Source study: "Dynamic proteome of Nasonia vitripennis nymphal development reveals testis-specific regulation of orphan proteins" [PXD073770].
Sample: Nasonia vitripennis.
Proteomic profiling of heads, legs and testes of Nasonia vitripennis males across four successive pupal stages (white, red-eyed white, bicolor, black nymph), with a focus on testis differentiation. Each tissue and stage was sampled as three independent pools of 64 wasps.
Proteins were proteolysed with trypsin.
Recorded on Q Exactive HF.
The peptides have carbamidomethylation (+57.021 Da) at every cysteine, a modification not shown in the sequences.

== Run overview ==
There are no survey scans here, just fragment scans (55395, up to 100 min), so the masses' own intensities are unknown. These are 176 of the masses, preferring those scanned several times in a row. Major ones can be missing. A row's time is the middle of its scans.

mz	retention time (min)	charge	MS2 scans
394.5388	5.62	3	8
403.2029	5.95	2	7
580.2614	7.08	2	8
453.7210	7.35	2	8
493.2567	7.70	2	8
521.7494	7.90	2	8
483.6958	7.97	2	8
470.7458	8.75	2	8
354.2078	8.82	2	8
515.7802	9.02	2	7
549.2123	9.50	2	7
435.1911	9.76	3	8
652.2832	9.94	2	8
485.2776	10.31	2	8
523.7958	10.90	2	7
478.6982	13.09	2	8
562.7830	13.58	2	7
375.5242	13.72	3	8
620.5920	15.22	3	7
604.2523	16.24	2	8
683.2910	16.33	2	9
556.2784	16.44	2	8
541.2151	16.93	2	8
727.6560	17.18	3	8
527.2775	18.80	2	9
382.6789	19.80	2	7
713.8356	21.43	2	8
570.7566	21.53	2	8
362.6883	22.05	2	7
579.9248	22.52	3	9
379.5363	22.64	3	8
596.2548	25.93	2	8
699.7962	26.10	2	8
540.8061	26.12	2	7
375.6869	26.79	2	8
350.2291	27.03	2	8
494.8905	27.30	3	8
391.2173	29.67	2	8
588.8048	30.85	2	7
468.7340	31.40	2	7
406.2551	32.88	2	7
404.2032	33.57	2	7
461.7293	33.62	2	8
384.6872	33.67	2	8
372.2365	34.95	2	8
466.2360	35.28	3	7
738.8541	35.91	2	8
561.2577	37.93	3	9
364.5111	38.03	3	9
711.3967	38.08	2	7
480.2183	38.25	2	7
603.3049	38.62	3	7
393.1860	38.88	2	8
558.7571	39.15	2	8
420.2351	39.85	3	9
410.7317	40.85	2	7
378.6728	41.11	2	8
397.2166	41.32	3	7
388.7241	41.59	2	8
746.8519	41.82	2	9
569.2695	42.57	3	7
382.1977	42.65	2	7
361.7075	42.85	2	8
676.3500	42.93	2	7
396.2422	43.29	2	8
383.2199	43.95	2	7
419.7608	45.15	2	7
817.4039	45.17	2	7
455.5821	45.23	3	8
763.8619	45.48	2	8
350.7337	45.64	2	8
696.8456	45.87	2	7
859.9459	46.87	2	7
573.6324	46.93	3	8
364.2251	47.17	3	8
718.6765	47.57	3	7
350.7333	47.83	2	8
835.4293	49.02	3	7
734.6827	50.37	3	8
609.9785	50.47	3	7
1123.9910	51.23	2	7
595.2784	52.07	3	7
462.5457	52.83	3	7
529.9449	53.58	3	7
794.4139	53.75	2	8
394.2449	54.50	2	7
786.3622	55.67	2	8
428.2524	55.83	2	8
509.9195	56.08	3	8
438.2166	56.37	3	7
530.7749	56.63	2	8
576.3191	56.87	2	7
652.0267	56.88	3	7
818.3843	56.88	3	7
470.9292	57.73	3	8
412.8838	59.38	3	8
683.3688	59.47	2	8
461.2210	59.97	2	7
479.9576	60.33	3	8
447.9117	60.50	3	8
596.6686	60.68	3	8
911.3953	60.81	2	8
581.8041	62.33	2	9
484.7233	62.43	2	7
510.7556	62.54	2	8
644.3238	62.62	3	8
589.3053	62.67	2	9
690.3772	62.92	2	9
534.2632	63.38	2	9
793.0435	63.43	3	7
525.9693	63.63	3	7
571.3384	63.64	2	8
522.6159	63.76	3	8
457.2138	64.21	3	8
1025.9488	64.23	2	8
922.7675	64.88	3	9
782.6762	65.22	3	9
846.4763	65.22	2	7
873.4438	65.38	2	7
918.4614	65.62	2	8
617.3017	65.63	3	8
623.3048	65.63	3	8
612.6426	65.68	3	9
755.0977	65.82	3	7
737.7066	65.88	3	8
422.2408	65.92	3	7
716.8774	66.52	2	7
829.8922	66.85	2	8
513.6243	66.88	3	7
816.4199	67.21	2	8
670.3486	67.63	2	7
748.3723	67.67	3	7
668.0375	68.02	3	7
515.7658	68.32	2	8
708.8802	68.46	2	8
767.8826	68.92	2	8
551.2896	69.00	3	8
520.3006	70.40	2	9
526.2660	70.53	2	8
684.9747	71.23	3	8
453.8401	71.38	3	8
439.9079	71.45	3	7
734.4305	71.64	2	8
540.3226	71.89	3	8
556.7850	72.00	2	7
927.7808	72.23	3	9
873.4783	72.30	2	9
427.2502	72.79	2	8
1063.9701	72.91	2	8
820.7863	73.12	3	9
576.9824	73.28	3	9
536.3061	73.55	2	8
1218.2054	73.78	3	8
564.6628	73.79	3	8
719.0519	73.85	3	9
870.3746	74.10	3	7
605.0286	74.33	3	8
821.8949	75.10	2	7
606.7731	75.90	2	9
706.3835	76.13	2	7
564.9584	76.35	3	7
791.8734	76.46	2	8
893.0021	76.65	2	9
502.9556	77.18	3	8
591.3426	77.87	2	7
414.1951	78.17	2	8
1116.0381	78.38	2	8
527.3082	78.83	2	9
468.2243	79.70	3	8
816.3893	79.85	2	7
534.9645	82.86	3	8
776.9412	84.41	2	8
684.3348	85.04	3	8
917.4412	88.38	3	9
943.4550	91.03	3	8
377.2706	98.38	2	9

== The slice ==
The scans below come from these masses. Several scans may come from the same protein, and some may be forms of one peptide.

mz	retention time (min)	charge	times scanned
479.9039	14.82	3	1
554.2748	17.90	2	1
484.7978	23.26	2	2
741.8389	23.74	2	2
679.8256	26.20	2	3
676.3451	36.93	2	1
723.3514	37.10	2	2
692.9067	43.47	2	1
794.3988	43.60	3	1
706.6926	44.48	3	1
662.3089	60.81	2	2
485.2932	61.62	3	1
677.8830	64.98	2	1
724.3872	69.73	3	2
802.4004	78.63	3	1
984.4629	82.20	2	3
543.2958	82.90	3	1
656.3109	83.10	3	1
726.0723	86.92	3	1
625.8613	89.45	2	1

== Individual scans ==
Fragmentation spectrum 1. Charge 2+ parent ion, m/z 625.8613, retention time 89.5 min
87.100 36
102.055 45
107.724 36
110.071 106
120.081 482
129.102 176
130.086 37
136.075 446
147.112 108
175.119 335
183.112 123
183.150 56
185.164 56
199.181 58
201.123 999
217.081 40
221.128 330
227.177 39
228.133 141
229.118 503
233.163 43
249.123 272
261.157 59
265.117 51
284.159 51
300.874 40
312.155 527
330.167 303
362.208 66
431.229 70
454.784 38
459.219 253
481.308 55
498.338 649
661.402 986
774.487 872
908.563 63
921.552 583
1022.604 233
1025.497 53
Interpretation: DLTFLYPLLR (very strong)
Protein: Eukaryotic translation initiation factor 4 gamma 2 (A0A7M7LQN9)
Fragment annotation: 120.081 [imm. F], 136.075 [imm. Y], 175.119 [y1], 199.181 [int(LL-CO)], 201.123 [a2], 221.128 [int(TF-CO)], 227.177 [int(LL)], 229.118 [b2], 233.163 [int(FL-CO)], 249.123 [int(TF)], 261.157 [int(FL)], 312.155 [b3-H2O], 330.167 [b3], 362.208 [int(LTF)], 459.219 [b4-H2O], 481.308 [y4-NH3], 498.338 [y4], 661.402 [y5], 774.487 [y6], 921.552 [y7], 1022.604 [y8]

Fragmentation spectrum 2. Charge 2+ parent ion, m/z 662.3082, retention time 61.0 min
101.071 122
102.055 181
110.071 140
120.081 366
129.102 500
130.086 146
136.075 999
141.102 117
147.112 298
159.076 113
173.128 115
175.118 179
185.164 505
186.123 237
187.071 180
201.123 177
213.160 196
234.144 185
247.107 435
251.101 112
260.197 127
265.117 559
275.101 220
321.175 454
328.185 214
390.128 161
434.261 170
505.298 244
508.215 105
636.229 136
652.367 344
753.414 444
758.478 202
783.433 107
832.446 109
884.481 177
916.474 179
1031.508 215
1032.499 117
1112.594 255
Interpretation: EYDYTFAISSK (very strong)
Protein: Protein disulfide-isomerase (A0A7M7G183)
Fragment annotation: 102.055 [a1], 120.081 [imm. F], 129.102 [y1-H2O], 130.086 [y1-NH3], 136.075 [imm. Y], 147.112 [y1], 173.128 [int(IS-CO)], 201.123 [int(IS)], 234.144 [y2], 265.117 [a2], 275.101 [b2-H2O], 321.175 [y3], 390.128 [b3-H2O], 434.261 [y4], 505.298 [y5], 652.367 [y6], 753.414 [y7], 916.474 [y8], 1031.508 [y9]
Likely co-fragmented peptide: VLDLTELHSLGK, charge 2, m/z 662.88; its peaks: 213.160 [b2], 328.185 [b3], 783.433 [y7], 884.481 [y8], 1112.594 [y10]

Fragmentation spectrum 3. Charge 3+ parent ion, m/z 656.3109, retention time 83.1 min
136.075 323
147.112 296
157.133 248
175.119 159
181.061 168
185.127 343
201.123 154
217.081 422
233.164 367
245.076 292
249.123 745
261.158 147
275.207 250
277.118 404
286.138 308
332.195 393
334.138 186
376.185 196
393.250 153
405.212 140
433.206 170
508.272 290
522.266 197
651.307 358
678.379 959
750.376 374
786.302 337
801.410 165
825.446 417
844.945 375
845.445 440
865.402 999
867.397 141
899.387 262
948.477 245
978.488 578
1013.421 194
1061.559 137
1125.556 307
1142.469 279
Interpretation: DEFQHELNEFGIDFVK (very strong)
Protein: Protein disulfide-isomerase (A0A7M7G183)
Fragment annotation: 147.112 [y1], 217.081 [a2], 245.076 [b2], 286.138 [int(GID)], 376.185 [int(IDF)], 393.250 [y3], 508.272 [y4], 678.379 [y6], 786.302 [b6], 825.446 [y7], 899.387 [b7], 1013.421 [b8], 1142.469 [b9]
Likely co-fragmented peptide: FEGVEVDKLFTYFDKK, charge 3, m/z 655.67; its peaks: 275.207 [y2], 277.118 [b2], 334.138 [b3], 433.206 [b4], 801.410 [y6], 948.477 [y7], 1061.559 [y8]

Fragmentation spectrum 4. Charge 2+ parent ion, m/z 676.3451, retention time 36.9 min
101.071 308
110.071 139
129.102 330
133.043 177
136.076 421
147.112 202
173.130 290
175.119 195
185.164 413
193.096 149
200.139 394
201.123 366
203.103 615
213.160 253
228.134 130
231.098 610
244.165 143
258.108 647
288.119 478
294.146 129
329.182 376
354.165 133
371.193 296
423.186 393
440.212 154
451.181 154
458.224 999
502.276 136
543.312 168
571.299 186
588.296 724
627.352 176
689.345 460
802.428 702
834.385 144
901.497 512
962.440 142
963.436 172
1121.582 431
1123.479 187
Interpretation: TEGYVITPNTEK (strong)
Protein: glutamine--tRNA ligase (100123765, A0A7M7G9U5)
Fragment annotation: 129.102 [y1-H2O], 136.076 [imm. Y], 147.112 [y1], 185.164 [int(VI-CO)], 203.103 [a2], 213.160 [int(VI)], 231.098 [b2], 288.119 [b3], 423.186 [a4], 451.181 [b4], 588.296 [y5], 689.345 [y6], 802.428 [y7], 901.497 [y8], 1121.582 [y10]

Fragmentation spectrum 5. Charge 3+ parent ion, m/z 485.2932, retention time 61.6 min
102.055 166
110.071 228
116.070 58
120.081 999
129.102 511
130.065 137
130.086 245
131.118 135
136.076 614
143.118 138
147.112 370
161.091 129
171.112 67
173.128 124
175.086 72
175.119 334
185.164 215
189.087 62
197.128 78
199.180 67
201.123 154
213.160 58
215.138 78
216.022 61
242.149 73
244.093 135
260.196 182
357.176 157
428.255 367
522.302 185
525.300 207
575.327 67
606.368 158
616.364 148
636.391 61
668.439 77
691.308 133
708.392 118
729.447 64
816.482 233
Interpretation: KVAEPLSINELIK (very strong)
Protein: glutamine--tRNA ligase (100123765, A0A7M7G9U5)
Fragment annotation: 102.055 [imm. E], 129.102 [y1-H2O], 130.086 [y1-NH3], 147.112 [y1], 260.196 [y2], 357.176 [int(INE)], 428.255 [b4], 525.300 [b5], 616.364 [y5], 708.392 [b7-NH3], 729.447 [y6], 816.482 [y7]

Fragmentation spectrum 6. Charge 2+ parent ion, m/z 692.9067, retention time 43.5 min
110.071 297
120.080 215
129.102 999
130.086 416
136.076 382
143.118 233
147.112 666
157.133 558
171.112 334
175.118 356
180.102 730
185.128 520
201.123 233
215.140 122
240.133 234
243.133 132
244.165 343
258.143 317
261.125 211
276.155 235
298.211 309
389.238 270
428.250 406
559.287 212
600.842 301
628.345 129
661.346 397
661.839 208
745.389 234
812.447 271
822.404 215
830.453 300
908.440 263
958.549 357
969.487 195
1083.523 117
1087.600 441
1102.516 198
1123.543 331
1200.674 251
Interpretation: ALIEKEQALLEK (very strong)
Protein: Eukaryotic translation initiation factor 4 gamma 2 (A0A7M7LQN9)
Fragment annotation: 129.102 [y1-H2O], 130.086 [y1-NH3], 147.112 [y1], 157.133 [a2], 185.128 [b2], 215.140 [int(IE-CO)], 243.133 [int(IE)], 258.143 [y2-H2O], 276.155 [y2], 298.211 [b3], 389.238 [y3], 600.842 [y10++], 812.447 [b7], 830.453 [y7], 958.549 [y8], 1087.600 [y9], 1200.674 [y10]

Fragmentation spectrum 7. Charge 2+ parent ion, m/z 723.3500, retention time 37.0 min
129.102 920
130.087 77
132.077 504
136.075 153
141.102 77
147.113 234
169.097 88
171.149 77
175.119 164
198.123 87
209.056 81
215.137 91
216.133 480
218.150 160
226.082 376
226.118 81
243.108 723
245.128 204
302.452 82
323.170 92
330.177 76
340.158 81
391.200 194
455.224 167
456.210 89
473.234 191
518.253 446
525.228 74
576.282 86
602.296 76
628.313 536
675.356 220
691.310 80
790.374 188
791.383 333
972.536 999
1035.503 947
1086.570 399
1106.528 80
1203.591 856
Interpretation: NQPAPFYPNQNR (very strong)
Protein: Eukaryotic translation initiation factor 4 gamma 2 (A0A7M7LQN9)
Fragment annotation: 136.075 [imm. Y], 141.102 [int(PA-CO)], 169.097 [int(PA)], 175.119 [y1], 198.123 [int(QP-CO)], 226.082 [b2-NH3], 226.118 [int(QP)], 243.108 [b2], 245.128 [int(PF)], 340.158 [b3], 518.253 [y8++], 576.282 [int(PAPFY)], 602.296 [y10++], 628.313 [y5], 791.383 [y6], 1035.503 [y8], 1106.528 [y9], 1203.591 [y10]

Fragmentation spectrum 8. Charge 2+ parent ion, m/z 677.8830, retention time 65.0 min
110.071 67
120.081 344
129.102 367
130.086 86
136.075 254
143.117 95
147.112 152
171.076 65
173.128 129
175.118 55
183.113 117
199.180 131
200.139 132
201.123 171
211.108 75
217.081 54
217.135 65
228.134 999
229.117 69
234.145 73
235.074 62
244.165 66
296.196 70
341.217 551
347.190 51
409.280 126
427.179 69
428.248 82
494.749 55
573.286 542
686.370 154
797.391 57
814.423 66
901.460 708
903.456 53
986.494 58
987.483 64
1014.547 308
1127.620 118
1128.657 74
Interpretation: LNLISQLPEAEK (very strong)
Protein: Eukaryotic translation initiation factor 4 gamma 2 (A0A7M7LQN9)
Fragment annotation: 129.102 [y1-H2O], 130.086 [y1-NH3], 147.112 [y1], 173.128 [int(IS-CO)], 183.113 [int(IS-H2O)], 200.139 [a2], 201.123 [int(IS)], 211.108 [b2-NH3], 228.134 [b2], 341.217 [b3], 347.190 [y3], 427.179 [int(PEAE)], 428.248 [int(NLIS)], 573.286 [y5], 686.370 [y6], 814.423 [y7], 901.460 [y8], 1014.547 [y9], 1127.620 [y10]

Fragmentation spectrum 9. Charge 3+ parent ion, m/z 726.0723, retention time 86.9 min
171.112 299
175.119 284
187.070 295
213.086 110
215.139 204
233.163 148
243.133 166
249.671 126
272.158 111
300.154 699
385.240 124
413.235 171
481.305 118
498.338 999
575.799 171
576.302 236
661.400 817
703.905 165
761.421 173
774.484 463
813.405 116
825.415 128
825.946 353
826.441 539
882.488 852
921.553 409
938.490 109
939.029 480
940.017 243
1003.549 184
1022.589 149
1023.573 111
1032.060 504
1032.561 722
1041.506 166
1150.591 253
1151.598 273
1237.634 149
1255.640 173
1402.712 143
Against scan 1, the neutral mass is about 925.49 Da heavier. Shared peaks include that scan's y1, y4, y5, y6, y7 and y8. Moved by the same mass: that scan's b3 to 1255.640 (b11 here).
Interpretation: LGEILEDRDLTFLYPLLR (very strong)
Protein: Eukaryotic translation initiation factor 4 gamma 2 (A0A7M7LQN9)
Fragment annotation: 171.112 [b2], 175.119 [y1], 187.070 [int(GE)], 215.139 [int(LT)], 243.133 [int(EI)], 249.671 [y4++], 272.158 [a3], 300.154 [b3], 385.240 [a4], 413.235 [b4], 481.305 [y4-NH3], 498.338 [y4], 661.400 [y5], 703.905 [y11++], 761.421 [y12++], 774.484 [y6], 825.946 [y13++], 826.441 [y13++ 13C], 882.488 [y14++], 921.553 [y7], 939.029 [y15++], 1003.549 [y16++], 1022.589 [y8], 1032.060 [y17++], 1032.561 [y17++ 13C], 1041.506 [b9], 1237.634 [b11-H2O], 1255.640 [b11], 1402.712 [b12]

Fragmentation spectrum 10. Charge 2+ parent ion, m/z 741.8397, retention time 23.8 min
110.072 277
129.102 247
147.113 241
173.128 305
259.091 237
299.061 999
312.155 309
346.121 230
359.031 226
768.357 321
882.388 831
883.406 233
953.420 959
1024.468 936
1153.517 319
Interpretation: LSEEAANYENSQK (very strong)
Protein: Eukaryotic translation initiation factor 4 gamma 2 (A0A7M7LQN9)
Fragment annotation: 129.102 [y1-H2O], 147.113 [y1], 173.128 [a2], 259.091 [int(EE)], 312.155 [b3-H2O], 346.121 [int(SEE)], 768.357 [y6], 882.388 [y7], 953.420 [y8], 1024.468 [y9], 1153.517 [y10]

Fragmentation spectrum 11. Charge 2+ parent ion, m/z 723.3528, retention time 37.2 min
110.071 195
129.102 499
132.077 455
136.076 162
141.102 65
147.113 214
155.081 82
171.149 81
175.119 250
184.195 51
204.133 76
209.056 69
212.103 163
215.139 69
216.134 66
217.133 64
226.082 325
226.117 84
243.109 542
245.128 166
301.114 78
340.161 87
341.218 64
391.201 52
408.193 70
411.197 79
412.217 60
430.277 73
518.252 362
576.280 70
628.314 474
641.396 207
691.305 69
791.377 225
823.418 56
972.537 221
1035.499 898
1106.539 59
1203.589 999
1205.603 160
Same precursor as scan 7 and at about the same time. Shared peaks include that scan's b3, y1, y5, y6, y8, y8++, y9 and y10.
Interpretation: NQPAPFYPNQNR (very strong)
Protein: Eukaryotic translation initiation factor 4 gamma 2 (A0A7M7LQN9)
Fragment annotation: 136.076 [imm. Y], 175.119 [y1], 212.103 [int(PN)], 217.133 [int(PF-CO)], 226.082 [b2-NH3], 226.117 [int(QP)], 243.109 [b2], 245.128 [int(PF)], 340.161 [b3], 408.193 [int(PFY)], 411.197 [b4], 518.252 [y8++], 576.280 [int(PAPFY)], 628.314 [y5], 791.377 [y6], 1035.499 [y8], 1106.539 [y9], 1203.589 [y10]

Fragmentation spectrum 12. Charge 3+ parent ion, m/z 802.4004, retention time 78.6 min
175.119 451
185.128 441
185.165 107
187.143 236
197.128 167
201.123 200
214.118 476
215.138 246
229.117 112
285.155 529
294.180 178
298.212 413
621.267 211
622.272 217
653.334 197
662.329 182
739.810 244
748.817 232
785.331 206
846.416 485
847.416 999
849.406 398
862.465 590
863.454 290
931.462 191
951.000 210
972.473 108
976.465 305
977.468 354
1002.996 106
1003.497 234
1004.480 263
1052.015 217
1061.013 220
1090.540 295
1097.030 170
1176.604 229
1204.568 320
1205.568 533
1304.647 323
Interpretation: VNALM[Oxidation]DEFVGHSNIPDAITAFK (strong)
Protein: Eukaryotic translation initiation factor 4 gamma 2 (A0A7M7LQN9)
Fragment annotation: 214.118 [b2], 285.155 [b3], 294.180 [y2], 862.465 [y8], 972.473 [y18-CH4SO++], 1004.480 [y18++], 1052.015 [y19-H2O++], 1061.013 [y19++]

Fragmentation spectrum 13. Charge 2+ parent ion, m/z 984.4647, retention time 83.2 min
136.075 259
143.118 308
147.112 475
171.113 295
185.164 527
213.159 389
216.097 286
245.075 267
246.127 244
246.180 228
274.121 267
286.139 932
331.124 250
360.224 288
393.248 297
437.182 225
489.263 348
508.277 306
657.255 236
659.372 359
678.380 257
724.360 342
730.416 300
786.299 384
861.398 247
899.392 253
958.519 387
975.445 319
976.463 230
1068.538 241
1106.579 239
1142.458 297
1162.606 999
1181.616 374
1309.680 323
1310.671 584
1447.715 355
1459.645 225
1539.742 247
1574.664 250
Interpretation: DEFQHELNEFGIDFVK selected as M+1 (very strong)
Protein: Protein disulfide-isomerase (A0A7M7G183)
Fragment annotation: 143.118 [int(GI-CO)], 147.112 [y1], 171.113 [int(GI)], 245.075 [b2], 246.180 [y2], 286.139 [int(GID)], 393.248 [y3], 508.277 [y4], 657.255 [b5], 678.380 [y6], 724.360 [y12++], 786.299 [b6], 899.392 [b7], 975.445 [parent-NH3++], 1068.538 [y9], 1142.458 [b9], 1181.616 [y10], 1310.671 [y11], 1447.715 [y12], 1459.645 [b12], 1574.664 [b13]

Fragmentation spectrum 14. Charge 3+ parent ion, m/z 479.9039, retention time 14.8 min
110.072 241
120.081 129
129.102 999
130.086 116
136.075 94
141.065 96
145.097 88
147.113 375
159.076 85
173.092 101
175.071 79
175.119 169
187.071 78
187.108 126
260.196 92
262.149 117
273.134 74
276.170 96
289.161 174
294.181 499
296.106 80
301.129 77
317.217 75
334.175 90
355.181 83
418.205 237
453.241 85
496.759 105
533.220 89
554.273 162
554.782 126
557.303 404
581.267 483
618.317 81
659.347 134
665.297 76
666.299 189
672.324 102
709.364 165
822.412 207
Interpretation: DSKDSPVKYEGGR (very strong)
Protein: Protein disulfide-isomerase (A0A7M7G183)
Fragment annotation: 136.075 [imm. Y], 175.071 [a2], 175.119 [y1], 289.161 [y3], 355.181 [y6++], 418.205 [y4], 453.241 [y8++], 496.759 [y9++], 533.220 [b5], 554.273 [y10++], 581.267 [y5], 618.317 [y11++], 709.364 [y6]

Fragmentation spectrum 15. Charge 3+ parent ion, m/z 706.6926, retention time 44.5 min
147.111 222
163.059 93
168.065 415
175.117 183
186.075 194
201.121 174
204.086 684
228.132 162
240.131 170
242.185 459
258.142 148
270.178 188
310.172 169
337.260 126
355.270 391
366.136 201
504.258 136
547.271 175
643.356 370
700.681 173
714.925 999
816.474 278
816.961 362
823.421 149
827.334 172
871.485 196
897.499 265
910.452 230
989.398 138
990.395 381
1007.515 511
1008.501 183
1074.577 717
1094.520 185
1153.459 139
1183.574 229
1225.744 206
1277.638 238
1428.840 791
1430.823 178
Interpretation: QASLEKPLEDPSTGNQIYK (strong)
Protein: V-type proton ATPase subunit a (100121052, A0A7M7QJ33)
Fragment annotation: 147.111 [y1], 310.172 [y2], 504.258 [y9++], 547.271 [b10-H2O++], 700.681 [parent-H2O+++], 823.421 [y7], 910.452 [y8], 1007.515 [y9], 1094.520 [b10-NH3], 1277.638 [b12-H2O]

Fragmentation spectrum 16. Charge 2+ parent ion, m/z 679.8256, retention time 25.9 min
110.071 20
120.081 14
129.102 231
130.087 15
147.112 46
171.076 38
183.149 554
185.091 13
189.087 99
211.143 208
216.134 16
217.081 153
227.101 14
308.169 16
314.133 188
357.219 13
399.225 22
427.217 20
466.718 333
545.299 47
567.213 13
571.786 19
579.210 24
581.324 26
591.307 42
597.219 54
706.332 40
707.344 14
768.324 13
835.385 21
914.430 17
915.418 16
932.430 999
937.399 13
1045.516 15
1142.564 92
Interpretation: SEPIPEDNSGSVK (very strong)
Protein: Protein disulfide-isomerase (A0A7M7G183)
Fragment annotation: 129.102 [y1-H2O], 130.087 [y1-NH3], 147.112 [y1], 183.149 [int(PI-CO)], 189.087 [a2], 211.143 [int(PI)], 217.081 [b2], 227.101 [int(EP)], 314.133 [b3], 399.225 [a4], 427.217 [b4], 466.718 [y9++], 571.786 [y11++], 591.307 [y6], 706.332 [y7], 932.430 [y9], 1045.516 [y10], 1142.564 [y11]

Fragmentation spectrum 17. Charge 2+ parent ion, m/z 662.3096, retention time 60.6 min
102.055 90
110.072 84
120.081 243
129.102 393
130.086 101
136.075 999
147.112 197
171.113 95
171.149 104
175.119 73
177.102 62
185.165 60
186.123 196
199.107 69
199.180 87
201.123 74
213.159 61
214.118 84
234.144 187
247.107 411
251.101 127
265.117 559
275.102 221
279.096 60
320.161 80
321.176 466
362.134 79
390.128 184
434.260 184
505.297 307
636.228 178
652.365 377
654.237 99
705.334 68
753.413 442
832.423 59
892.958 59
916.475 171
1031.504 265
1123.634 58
Same precursor as scan 2 and at about the same time. Recurring here: scan 2's y2, y3, y4, y5, y6, y7, y8 and y9.
Interpretation: EYDYTFAISSK (very strong)
Protein: Protein disulfide-isomerase (A0A7M7G183)
Fragment annotation: 102.055 [a1], 120.081 [imm. F], 129.102 [y1-H2O], 130.086 [y1-NH3], 136.075 [imm. Y], 147.112 [y1], 201.123 [int(IS)], 234.144 [y2], 251.101 [int(YD-CO)], 265.117 [a2], 275.102 [b2-H2O], 279.096 [int(YD)], 320.161 [int(TFA)], 321.176 [y3], 390.128 [b3-H2O], 434.260 [y4], 505.297 [y5], 652.365 [y6], 654.237 [b5-H2O], 753.413 [y7], 916.475 [y8], 1031.504 [y9]

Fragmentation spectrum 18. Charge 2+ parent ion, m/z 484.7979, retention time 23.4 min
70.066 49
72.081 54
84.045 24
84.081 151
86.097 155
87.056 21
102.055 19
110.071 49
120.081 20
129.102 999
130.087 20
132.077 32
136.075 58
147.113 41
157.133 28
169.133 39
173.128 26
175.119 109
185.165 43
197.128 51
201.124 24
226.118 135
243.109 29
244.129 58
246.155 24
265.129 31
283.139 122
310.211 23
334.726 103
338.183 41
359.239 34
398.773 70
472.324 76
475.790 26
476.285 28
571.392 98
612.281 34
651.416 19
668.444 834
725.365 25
Interpretation: GDKPVILAR (very strong)
Protein: Protein disulfide-isomerase (A0A7M7G183)
Fragment annotation: 70.066 [imm. P], 72.081 [imm. V], 84.081 [imm. K-NH3], 86.097 [imm. L/I], 169.133 [int(PV-CO)], 175.119 [y1], 197.128 [int(PV)], 244.129 [int(DK)], 246.155 [y2], 283.139 [b3-H2O], 310.211 [int(PVI)], 334.726 [y6++], 359.239 [y3], 398.773 [y7++], 472.324 [y4], 475.790 [parent-H2O++], 476.285 [parent-NH3++], 571.392 [y5], 651.416 [y6-NH3], 668.444 [y6]

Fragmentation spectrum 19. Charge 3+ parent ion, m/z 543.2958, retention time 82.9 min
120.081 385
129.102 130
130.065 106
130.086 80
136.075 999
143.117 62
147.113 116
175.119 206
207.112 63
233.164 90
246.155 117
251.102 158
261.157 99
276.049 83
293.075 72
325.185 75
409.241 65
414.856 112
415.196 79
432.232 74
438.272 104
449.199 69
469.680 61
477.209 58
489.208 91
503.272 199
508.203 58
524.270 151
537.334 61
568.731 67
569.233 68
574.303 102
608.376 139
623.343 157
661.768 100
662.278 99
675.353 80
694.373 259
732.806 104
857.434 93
Interpretation: NPLIVAYYAVDYVK (very strong)
Protein: Protein disulfide-isomerase (A0A7M7G183)
Fragment annotation: 129.102 [y1-H2O], 130.086 [y1-NH3], 136.075 [imm. Y], 147.113 [y1], 325.185 [b3], 409.241 [y3], 438.272 [b4], 449.199 [int(YAVD)], 524.270 [y4], 537.334 [b5], 608.376 [b6], 623.343 [y5], 694.373 [y6], 857.434 [y7]

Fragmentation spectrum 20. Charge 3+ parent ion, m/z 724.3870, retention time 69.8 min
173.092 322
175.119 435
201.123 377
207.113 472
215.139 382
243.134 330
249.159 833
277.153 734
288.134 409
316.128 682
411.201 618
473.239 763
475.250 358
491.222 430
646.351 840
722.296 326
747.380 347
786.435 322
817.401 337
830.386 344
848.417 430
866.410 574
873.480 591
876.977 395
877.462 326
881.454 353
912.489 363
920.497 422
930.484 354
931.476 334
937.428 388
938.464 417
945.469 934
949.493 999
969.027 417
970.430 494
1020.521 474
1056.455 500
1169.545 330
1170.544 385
Interpretation: IEKTENDILELSQNAVNLK (weak)
Protein: V-type proton ATPase subunit a (100121052, A0A7M7QJ33), if the peptide is right
Fragment annotation: 215.139 [a2], 243.134 [b2], 786.435 [y7], 830.386 [b7], 873.480 [y8], 1020.521 [y18-H2O++]

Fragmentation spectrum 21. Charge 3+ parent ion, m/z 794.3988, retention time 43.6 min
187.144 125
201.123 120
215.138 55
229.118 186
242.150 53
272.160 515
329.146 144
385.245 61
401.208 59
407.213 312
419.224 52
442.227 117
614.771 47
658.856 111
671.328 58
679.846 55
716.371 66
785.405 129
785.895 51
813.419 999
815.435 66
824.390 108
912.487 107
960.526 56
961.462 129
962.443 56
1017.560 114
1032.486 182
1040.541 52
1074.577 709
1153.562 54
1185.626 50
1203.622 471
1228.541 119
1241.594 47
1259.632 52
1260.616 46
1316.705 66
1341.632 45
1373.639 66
Interpretation: AEQIDNQDKGELQVPGAVGQER (strong)
Protein: non-specific serine/threonine protein kinase (A0A7M7Q6V0)
Fragment annotation: 329.146 [b3], 407.213 [y8++], 442.227 [b4], 614.771 [b11++], 671.328 [b12++], 716.371 [y7], 813.419 [y8], 824.390 [b15-H2O++], 912.487 [y9], 961.462 [y18-H2O++], 1040.541 [y10], 1228.541 [b11], 1341.632 [b12]
Likely co-fragmented peptide: TGLLEGGGSAEVELKK, charge 2, m/z 794.43; its peaks: 272.160 [b3], 385.245 [b4], 1017.560 [y10], 1074.577 [y11], 1203.622 [y12], 1316.705 [y13]

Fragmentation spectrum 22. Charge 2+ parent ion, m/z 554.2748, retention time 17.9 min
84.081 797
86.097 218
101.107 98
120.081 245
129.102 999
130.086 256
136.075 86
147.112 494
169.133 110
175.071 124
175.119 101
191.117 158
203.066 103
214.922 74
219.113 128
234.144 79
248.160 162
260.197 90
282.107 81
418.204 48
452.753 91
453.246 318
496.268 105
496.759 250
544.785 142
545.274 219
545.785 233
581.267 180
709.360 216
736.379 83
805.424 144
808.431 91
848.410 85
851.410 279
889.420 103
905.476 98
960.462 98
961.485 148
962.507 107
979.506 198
Relative to scan 14, this peptide measures about 330.15 Da lighter. Shared peaks include that scan's y1, y4, y5, y6, y8++ and y9++. Moved by the same mass: scan 14's b5 to 203.066 (b2 here).
Interpretation: DSPVKYEGGR (very strong)
Protein: Protein disulfide-isomerase (A0A7M7G183)
Fragment annotation: 84.081 [imm. K-NH3], 101.107 [imm. K], 136.075 [imm. Y], 175.071 [a2], 175.119 [y1], 203.066 [b2], 282.107 [b3-H2O], 418.204 [y4], 453.246 [y8++], 496.759 [y9++], 545.274 [parent-H2O++], 581.267 [y5], 709.360 [y6], 808.431 [y7], 905.476 [y8]

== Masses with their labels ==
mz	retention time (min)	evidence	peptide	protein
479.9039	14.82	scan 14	DSKDSPVKYEGGR	Protein disulfide-isomerase (A0A7M7G183)
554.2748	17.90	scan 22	DSPVKYEGGR	Protein disulfide-isomerase (A0A7M7G183)
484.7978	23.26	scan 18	GDKPVILAR	Protein disulfide-isomerase (A0A7M7G183)
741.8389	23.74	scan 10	LSEEAANYENSQK	Eukaryotic translation initiation factor 4 gamma 2 (A0A7M7LQN9)
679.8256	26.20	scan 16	SEPIPEDNSGSVK	Protein disulfide-isomerase (A0A7M7G183)
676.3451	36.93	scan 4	TEGYVITPNTEK	glutamine--tRNA ligase (A0A7M7G9U5)
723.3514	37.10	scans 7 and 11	NQPAPFYPNQNR	Eukaryotic translation initiation factor 4 gamma 2 (A0A7M7LQN9)
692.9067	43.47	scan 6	ALIEKEQALLEK	Eukaryotic translation initiation factor 4 gamma 2 (A0A7M7LQN9)
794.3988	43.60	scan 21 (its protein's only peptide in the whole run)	AEQIDNQDKGELQVPGAVGQER	non-specific serine/threonine protein kinase (A0A7M7Q6V0) (rests on one peptide)
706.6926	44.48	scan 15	QASLEKPLEDPSTGNQIYK	V-type proton ATPase subunit a (A0A7M7QJ33)
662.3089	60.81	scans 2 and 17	EYDYTFAISSK	Protein disulfide-isomerase (A0A7M7G183)
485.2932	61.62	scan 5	KVAEPLSINELIK	glutamine--tRNA ligase (A0A7M7G9U5)
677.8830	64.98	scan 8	LNLISQLPEAEK	Eukaryotic translation initiation factor 4 gamma 2 (A0A7M7LQN9)
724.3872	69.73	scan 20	IEKTENDILELSQNAVNLK (uncertain)	V-type proton ATPase subunit a (A0A7M7QJ33), if the peptide is right
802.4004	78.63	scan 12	VNALM[Oxidation]DEFVGHSNIPDAITAFK	Eukaryotic translation initiation factor 4 gamma 2 (A0A7M7LQN9)
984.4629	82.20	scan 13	DEFQHELNEFGIDFVK selected as M+1	Protein disulfide-isomerase (A0A7M7G183)
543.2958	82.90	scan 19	NPLIVAYYAVDYVK	Protein disulfide-isomerase (A0A7M7G183)
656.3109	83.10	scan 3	DEFQHELNEFGIDFVK	Protein disulfide-isomerase (A0A7M7G183)
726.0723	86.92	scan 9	LGEILEDRDLTFLYPLLR	Eukaryotic translation initiation factor 4 gamma 2 (A0A7M7LQN9)
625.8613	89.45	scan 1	DLTFLYPLLR	Eukaryotic translation initiation factor 4 gamma 2 (A0A7M7LQN9)

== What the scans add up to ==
- Scans 1, 6, 7, 8, 9, 10, 11 and 12: 7 peptides of Eukaryotic translation initiation factor 4 gamma 2 (A0A7M7LQN9). These scans cover residues 98-110, 408-419, 563-584, 714-725, 730-747 and 814-825 of its 926 residues.
- Scans 2, 3, 13, 14, 16, 17, 18, 19 and 22: 7 peptides of Protein disulfide-isomerase (A0A7M7G183). These scans cover residues 255-268, 290-325, 361-373 and 452-464 of its 498 residues.
- Scans 4 and 5: 2 peptides of glutamine--tRNA ligase (100123765, A0A7M7G9U5). These scans cover residues 212-224 and 238-249 of its 772 residues.